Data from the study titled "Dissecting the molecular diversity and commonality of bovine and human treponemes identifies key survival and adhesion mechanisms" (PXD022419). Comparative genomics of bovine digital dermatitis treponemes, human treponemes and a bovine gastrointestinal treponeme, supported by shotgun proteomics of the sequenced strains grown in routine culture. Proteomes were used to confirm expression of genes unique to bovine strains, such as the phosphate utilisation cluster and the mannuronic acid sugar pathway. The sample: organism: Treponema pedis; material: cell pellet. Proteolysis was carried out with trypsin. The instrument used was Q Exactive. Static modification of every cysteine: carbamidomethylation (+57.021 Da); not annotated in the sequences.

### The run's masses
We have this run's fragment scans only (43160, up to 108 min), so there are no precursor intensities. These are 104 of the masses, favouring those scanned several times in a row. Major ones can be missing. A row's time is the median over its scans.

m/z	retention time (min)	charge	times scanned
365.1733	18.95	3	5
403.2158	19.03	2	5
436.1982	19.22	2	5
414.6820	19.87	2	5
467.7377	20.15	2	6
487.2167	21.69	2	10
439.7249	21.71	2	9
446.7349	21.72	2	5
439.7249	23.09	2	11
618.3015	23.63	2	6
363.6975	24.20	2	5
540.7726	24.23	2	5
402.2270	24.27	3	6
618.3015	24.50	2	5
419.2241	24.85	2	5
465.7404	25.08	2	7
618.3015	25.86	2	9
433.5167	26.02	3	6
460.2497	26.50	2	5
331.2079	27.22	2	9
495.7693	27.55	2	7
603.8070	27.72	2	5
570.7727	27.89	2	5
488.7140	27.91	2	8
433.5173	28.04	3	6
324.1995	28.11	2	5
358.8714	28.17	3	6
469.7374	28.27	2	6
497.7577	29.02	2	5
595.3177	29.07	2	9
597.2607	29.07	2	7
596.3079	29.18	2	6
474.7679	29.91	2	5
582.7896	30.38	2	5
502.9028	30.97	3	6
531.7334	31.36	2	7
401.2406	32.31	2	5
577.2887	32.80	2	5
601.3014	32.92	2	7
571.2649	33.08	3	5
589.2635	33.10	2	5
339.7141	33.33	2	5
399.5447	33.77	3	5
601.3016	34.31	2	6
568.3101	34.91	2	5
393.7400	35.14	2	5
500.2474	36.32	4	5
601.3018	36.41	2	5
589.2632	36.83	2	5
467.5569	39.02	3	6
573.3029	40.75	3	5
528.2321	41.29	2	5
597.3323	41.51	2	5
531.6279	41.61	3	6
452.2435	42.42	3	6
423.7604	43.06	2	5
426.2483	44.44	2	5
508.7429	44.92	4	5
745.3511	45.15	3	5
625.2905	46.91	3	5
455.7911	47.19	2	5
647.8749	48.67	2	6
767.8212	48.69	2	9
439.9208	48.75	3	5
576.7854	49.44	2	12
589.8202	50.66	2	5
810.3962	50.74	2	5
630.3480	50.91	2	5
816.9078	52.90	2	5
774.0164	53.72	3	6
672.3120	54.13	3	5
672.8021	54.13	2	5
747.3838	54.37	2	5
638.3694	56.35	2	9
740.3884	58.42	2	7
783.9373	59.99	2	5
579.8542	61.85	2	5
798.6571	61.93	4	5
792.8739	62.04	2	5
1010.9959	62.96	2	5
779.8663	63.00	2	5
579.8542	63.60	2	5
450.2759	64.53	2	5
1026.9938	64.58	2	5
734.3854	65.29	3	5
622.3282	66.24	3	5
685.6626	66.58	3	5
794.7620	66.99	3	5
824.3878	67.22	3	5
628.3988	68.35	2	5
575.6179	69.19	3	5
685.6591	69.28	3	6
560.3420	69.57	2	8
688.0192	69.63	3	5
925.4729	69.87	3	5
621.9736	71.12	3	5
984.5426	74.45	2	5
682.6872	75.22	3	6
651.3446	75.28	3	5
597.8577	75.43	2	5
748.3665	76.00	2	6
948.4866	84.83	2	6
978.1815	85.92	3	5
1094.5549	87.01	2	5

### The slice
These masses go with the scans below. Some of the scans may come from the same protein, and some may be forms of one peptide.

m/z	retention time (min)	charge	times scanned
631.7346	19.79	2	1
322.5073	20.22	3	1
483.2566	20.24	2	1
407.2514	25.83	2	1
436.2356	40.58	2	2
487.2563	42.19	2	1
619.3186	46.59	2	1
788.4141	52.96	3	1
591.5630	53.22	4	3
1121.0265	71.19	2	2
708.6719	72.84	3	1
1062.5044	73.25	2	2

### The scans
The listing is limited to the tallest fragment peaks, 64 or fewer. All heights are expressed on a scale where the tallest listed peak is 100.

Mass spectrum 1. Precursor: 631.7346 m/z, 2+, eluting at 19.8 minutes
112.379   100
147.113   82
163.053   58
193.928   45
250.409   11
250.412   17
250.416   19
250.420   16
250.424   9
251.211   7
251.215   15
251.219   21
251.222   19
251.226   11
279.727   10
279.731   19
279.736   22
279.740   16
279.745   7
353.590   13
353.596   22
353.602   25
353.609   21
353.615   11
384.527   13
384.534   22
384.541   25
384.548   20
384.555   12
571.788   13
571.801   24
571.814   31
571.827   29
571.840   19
Peak annotations: none made
Possible sequences: no reliable match

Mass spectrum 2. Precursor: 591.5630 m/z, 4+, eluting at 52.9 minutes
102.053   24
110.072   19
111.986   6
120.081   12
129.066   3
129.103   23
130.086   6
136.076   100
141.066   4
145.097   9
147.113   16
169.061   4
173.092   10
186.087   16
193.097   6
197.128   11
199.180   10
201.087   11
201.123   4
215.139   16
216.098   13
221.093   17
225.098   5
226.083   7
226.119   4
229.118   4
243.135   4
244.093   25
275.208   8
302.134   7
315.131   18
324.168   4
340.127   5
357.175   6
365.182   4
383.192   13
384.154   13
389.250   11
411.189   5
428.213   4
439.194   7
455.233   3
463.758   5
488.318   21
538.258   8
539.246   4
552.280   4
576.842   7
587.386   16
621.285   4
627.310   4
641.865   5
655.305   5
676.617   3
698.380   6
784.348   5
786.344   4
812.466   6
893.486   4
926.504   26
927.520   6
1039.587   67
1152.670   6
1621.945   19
Peak annotations: 147.113 -> y1 | 275.208 -> y2 | 389.250 -> y3 | 488.318 -> y4 | 587.386 -> y5 | 926.504 -> y8 | 463.758 -> y8²⁺ | 1039.587 -> y9 | 1152.670 -> y10 | 576.842 -> y10²⁺ | 698.380 -> y12²⁺ | 221.093 -> b2 | 384.154 -> b3 | 655.305 -> b6 | 784.348 -> b7 | 129.103 -> y1-H2O | 130.086 -> y1-NH3 | 193.097 -> a2 | 627.310 -> a6 | 145.097 -> TA-CO internal | 173.092 -> TA internal | 186.087 -> AN internal | 201.087 -> AE internal | 201.123 -> VT internal | 215.139 -> EI-CO internal | 216.098 -> NE-CO internal | 225.098 -> SH internal | 226.083 -> NE-H2O internal | 229.118 -> ID internal | 243.135 -> EI internal | 244.093 -> NE internal | 302.134 -> TAE internal | 315.131 -> ANE internal | 324.168 -> SHV internal | 340.127 -> DSH internal | 357.175 -> NEI internal | 428.213 -> EIAN internal | 439.194 -> DSHV internal | 102.053 -> immonium E | 110.072 -> immonium H | 136.076 -> immonium Y
Possible sequences:
* YGYVTAEIANEIIDSHVVNKK | high, 99%
Source protein: Ferredoxin-like protein (TPE_0917, S5ZZ15, Treponema pedis)

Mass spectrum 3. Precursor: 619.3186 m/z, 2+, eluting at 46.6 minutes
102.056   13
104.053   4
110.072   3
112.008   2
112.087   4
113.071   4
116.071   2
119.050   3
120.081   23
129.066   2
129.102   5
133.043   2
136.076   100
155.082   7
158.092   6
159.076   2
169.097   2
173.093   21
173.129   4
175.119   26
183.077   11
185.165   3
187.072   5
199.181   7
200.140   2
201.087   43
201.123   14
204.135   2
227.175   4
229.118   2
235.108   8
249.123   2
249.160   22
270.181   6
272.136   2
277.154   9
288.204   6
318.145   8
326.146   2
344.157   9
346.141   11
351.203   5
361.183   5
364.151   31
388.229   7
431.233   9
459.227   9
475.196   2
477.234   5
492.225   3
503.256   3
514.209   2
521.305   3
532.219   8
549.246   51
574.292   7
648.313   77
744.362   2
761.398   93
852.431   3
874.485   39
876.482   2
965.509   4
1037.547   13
Peak annotations: 175.119 -> y1 | 361.183 -> y3 | 492.225 -> y4 | 549.246 -> y5 | 648.313 -> y6 | 761.398 -> y7 | 874.485 -> y8 | 1037.547 -> y9 | 201.087 -> b2 | 364.151 -> b3 | 477.234 -> b4 | 158.092 -> y1-NH3 | 344.157 -> y3-NH3 | 475.196 -> y4-NH3 | 532.219 -> y5-NH3 | 183.077 -> b2-H2O | 346.141 -> b3-H2O | 459.227 -> b4-H2O | 102.056 -> a1 | 173.093 -> a2 | 159.076 -> GE-CO internal | 187.072 -> GE internal | 199.181 -> II-CO internal | 227.175 -> II internal | 235.108 -> AY internal | 249.160 -> YI-CO internal | 270.181 -> IVG internal | 277.154 -> YI internal | 104.053 -> immonium M | 112.087 -> immonium R-NH3 | 136.076 -> immonium Y
Possible sequences:
* EAYIIVGMGER | high, 99%
Source protein: Ferredoxin-like protein (TPE_0917, S5ZZ15, Treponema pedis)

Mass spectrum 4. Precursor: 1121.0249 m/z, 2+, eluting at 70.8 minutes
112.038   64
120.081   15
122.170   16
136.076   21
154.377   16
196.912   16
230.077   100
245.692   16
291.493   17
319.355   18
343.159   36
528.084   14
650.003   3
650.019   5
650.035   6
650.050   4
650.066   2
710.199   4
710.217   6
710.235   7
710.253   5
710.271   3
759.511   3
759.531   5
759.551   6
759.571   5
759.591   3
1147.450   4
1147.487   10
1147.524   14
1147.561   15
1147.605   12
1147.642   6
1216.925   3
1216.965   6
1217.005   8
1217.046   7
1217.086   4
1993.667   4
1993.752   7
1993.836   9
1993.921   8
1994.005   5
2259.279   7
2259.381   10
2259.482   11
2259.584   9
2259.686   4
Peak annotations: none made
Possible sequences: no confident match

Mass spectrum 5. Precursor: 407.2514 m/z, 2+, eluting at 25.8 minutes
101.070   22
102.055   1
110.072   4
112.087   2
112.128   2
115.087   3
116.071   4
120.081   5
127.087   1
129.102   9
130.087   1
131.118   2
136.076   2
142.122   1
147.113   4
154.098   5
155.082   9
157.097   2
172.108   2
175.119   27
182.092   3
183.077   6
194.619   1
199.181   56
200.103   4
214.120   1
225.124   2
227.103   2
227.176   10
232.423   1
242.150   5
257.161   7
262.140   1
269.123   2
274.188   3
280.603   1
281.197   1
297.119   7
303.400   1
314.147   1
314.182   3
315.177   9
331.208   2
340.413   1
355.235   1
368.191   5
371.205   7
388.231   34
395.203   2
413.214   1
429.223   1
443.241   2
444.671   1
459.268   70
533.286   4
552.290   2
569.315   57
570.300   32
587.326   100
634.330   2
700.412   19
Peak annotations: 175.119 -> y1 | 274.188 -> y2 | 331.208 -> y3 | 388.231 -> y4 | 194.619 -> y4²⁺ | 459.268 -> y5 | 587.326 -> y6 | 700.412 -> y7 | 227.176 -> b2 | 355.235 -> b3 | 257.161 -> y2-NH3 | 314.182 -> y3-NH3 | 371.205 -> y4-NH3 | 570.300 -> y6-NH3 | 199.181 -> a2 | 129.102 -> GV-CO internal | 157.097 -> GV internal | 172.108 -> QA-CO internal | 200.103 -> QA internal | 214.120 -> GGV internal | 242.150 -> LQ internal | 314.147 -> QAGG internal | 101.070 -> immonium Q | 112.087 -> immonium R-NH3
Possible sequences:
* LLQAGGVR | high, 99%
Source protein: V-type ATP synthase alpha chain (atpA, S6A0N7, Treponema pedis)

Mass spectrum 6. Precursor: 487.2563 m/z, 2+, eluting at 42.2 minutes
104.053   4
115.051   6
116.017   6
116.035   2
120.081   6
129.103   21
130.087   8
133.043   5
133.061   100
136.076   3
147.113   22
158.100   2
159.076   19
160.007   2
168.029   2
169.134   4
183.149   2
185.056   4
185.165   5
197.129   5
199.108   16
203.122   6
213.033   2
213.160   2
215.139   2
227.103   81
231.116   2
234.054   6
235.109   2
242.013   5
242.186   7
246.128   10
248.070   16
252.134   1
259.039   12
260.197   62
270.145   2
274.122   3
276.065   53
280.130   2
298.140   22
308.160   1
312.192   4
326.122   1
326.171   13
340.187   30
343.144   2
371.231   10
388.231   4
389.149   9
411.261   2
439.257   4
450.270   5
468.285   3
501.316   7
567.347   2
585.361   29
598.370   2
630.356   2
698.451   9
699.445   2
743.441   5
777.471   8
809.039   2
Peak annotations: 147.113 -> y1 | 260.197 -> y2 | 585.361 -> y5 | 698.451 -> y6 | 276.065 -> b2 | 389.149 -> b3 | 129.103 -> y1-H2O | 130.087 -> y1-NH3 | 242.186 -> y2-H2O | 371.231 -> y3-H2O | 468.285 -> y4-H2O | 567.347 -> y5-H2O | 248.070 -> a2 | 308.160 -> VPE-H2O internal | 326.171 -> VPE internal | 340.187 -> PEI internal | 439.257 -> LVPE internal | 133.043 -> immonium C(cam)
Possible sequences:
* DCLVPEIK | fairly high, 95%
Source protein: Ferredoxin-like protein (TPE_0917, S5ZZ15, Treponema pedis)
Looks chimeric with: MVLEIVNR/2 at m/z 487.28, with 231.116 -> b2 | 388.231 -> y3 | 501.316 -> y4 | 630.356 -> y5 | 743.441 -> y6

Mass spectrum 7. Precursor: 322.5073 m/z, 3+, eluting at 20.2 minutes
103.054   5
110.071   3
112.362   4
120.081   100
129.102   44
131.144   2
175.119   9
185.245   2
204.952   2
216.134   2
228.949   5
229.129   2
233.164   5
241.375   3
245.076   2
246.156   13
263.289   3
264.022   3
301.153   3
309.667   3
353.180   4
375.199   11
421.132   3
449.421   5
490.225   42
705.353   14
Peak annotations: 175.119 -> y1 | 246.156 -> y2 | 375.199 -> y3 | 490.225 -> y4 | 309.667 -> y5²⁺ | 705.353 -> y6 | 353.180 -> y6²⁺ | 229.129 -> y2-NH3 | 301.153 -> y5-NH3²⁺ | 233.164 -> a2 | 216.134 -> SK internal | 245.076 -> DE internal | 120.081 -> immonium F
Possible sequences:
* FISKDEAR | high, 99%
Source protein: V-type ATP synthase alpha chain (atpA, S6A0N7, Treponema pedis)

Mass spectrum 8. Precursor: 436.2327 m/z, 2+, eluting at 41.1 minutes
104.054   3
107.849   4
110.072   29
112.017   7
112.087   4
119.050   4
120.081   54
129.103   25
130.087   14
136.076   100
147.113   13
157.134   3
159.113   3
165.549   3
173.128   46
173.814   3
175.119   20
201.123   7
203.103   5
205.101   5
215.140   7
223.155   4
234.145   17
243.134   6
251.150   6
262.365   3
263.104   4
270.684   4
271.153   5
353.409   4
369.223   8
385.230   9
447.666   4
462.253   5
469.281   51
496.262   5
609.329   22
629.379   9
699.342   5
Peak annotations: 147.113 -> y1 | 234.145 -> y2 | 462.253 -> y4 | 609.329 -> y5 | 129.103 -> y1-H2O | 130.087 -> y1-NH3 | 173.128 -> IS-CO internal | 201.123 -> IS internal | 263.104 -> FD internal | 120.081 -> immonium F | 136.076 -> immonium Y
Possible sequences:
* YVFDISK | fairly high, 90%
Source protein: Ferredoxin-like protein (TPE_0917, S5ZZ15, Treponema pedis)

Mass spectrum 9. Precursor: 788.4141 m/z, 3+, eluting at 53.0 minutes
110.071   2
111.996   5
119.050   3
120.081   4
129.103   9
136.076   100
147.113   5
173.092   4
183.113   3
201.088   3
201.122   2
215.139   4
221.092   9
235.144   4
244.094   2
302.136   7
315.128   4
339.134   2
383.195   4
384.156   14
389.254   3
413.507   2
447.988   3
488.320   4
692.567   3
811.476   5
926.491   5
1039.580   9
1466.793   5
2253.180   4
Same neutral mass as scan 2, at another charge and at about the same time. Shared peaks include scan 2's b2, b3, y1, y3, y4, y8 and y9.
Peak annotations: 147.113 -> y1 | 389.254 -> y3 | 488.320 -> y4 | 811.476 -> y7 | 926.491 -> y8 | 1039.580 -> y9 | 1466.793 -> y13 | 221.092 -> b2 | 384.156 -> b3 | 129.103 -> y1-H2O | 173.092 -> TA internal | 183.113 -> VT-H2O internal | 201.088 -> AE internal | 201.122 -> VT internal | 244.094 -> NE internal | 302.136 -> TAE internal | 315.128 -> ANE internal | 110.071 -> immonium H | 136.076 -> immonium Y
Possible sequences:
* YGYVTAEIANEIIDSHVVNKK | fairly high, 90%
Source protein: Ferredoxin-like protein (TPE_0917, S5ZZ15, Treponema pedis)

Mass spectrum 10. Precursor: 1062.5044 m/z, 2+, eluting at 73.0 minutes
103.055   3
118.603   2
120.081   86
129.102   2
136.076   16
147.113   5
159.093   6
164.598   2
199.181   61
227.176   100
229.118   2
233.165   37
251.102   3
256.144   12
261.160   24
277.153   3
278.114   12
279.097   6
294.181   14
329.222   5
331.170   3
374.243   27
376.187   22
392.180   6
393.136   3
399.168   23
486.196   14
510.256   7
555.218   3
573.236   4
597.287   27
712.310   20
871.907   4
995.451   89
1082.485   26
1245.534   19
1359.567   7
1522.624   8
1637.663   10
Peak annotations: 147.113 -> y1 | 294.181 -> y2 | 510.256 -> y4 | 597.287 -> y5 | 712.310 -> y6 | 995.451 -> y8 | 1082.485 -> y9 | 1245.534 -> y10 | 1359.567 -> y11 | 1522.624 -> y12 | 1637.663 -> y13 | 227.176 -> b2 | 374.243 -> b3 | 129.102 -> y1-H2O | 277.153 -> y2-NH3 | 199.181 -> a2 | 229.118 -> ID internal | 233.165 -> LF-CO internal | 251.102 -> YS internal | 261.160 -> LF internal | 278.114 -> YN internal | 279.097 -> DY internal | 376.187 -> FID internal | 392.180 -> IDY internal | 399.168 -> PWD internal | 486.196 -> SPWD internal | 120.081 -> immonium F | 136.076 -> immonium Y | 159.093 -> immonium W
Possible sequences:
* LLFIDYNYSPWDSSEFK | high, 99%
Source protein: V-type ATP synthase alpha chain (atpA, S6A0N7, Treponema pedis)

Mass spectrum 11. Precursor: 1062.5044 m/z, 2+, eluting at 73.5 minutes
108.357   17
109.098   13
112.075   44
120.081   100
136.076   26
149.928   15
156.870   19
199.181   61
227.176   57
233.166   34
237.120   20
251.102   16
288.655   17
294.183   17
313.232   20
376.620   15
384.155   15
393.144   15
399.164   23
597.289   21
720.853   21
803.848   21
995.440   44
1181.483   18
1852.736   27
Same precursor as scan 10 and at about the same time. Recurring here: scan 10's b2, y2, y5 and y8.
Peak annotations: 294.183 -> y2 | 597.289 -> y5 | 995.440 -> y8 | 227.176 -> b2 | 199.181 -> a2 | 251.102 -> YS internal | 399.164 -> PWD internal | 120.081 -> immonium F | 136.076 -> immonium Y
Possible sequences:
* LLFIDYNYSPWDSSEFK | fairly high, 90%
Source protein: V-type ATP synthase alpha chain (atpA, S6A0N7, Treponema pedis)

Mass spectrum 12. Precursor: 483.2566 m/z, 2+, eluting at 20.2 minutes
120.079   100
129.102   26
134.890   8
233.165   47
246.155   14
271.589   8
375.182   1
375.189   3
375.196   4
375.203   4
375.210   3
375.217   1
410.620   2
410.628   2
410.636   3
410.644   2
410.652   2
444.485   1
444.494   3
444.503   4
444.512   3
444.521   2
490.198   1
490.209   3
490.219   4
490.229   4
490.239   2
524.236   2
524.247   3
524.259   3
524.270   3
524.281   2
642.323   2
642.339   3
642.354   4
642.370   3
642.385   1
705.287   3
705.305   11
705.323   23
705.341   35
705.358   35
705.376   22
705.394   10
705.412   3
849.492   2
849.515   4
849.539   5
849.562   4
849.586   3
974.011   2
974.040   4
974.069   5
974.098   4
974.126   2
Same neutral mass as scan 7, at another charge and at about the same time. Shared peaks include scan 7's y2, y3, y4 and y6.
Peak annotations: 246.155 -> y2 | 375.196 -> y3 | 490.229 -> y4 | 705.358 -> y6 | 233.165 -> a2 | 120.079 -> immonium F
Possible sequences:
* FISKDEAR | fairly high, 90%
Source protein: V-type ATP synthase alpha chain (atpA, S6A0N7, Treponema pedis)

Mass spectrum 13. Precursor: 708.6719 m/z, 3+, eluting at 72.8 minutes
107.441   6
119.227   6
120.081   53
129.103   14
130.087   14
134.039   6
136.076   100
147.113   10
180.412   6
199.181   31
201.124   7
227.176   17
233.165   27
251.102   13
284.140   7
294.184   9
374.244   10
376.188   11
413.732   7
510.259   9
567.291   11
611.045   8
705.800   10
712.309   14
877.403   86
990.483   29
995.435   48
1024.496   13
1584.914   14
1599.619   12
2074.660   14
The same neutral mass as scan 10, in a different charge state and at about the same time. The peaks in common include that scan's b2, b3, y1, y2, y4, y6 and y8.
Peak annotations: 147.113 -> y1 | 294.184 -> y2 | 510.259 -> y4 | 712.309 -> y6 | 995.435 -> y8 | 227.176 -> b2 | 374.244 -> b3 | 129.103 -> y1-H2O | 130.087 -> y1-NH3 | 1024.496 -> b8-H2O | 199.181 -> a2 | 251.102 -> YS internal | 284.140 -> PW internal | 376.188 -> FID internal | 120.081 -> immonium F | 136.076 -> immonium Y
Possible sequences:
* LLFIDYNYSPWDSSEFK | fairly high, 90%
Source protein: V-type ATP synthase alpha chain (atpA, S6A0N7, Treponema pedis)

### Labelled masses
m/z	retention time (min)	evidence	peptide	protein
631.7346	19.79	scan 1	not assigned	-
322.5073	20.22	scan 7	FISKDEAR	atpA
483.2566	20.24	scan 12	FISKDEAR	atpA
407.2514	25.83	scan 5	LLQAGGVR	atpA
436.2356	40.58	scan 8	YVFDISK	Ferredoxin-like protein (S5ZZ15)
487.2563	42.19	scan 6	DCLVPEIK	Ferredoxin-like protein (S5ZZ15)
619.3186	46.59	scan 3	EAYIIVGMGER	Ferredoxin-like protein (S5ZZ15)
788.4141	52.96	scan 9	YGYVTAEIANEIIDSHVVNKK	Ferredoxin-like protein (S5ZZ15)
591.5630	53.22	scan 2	YGYVTAEIANEIIDSHVVNKK	Ferredoxin-like protein (S5ZZ15)
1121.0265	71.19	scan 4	not assigned	-
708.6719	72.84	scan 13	LLFIDYNYSPWDSSEFK	atpA
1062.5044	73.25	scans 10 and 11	LLFIDYNYSPWDSSEFK	atpA

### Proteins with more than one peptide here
- Scans 2, 3, 6, 8 and 9: 4 peptides of Ferredoxin-like protein (TPE_0917, S5ZZ15, Treponema pedis). These scans cover residues 14-21, 29-39, 94-114 and 119-125 of its 131 residues.
- Scans 5, 7, 10, 11, 12 and 13: 3 peptides of V-type ATP synthase alpha chain (atpA, S6A0N7, Treponema pedis). These scans cover residues 529-536, 544-560 and 584-591 of its 591 residues.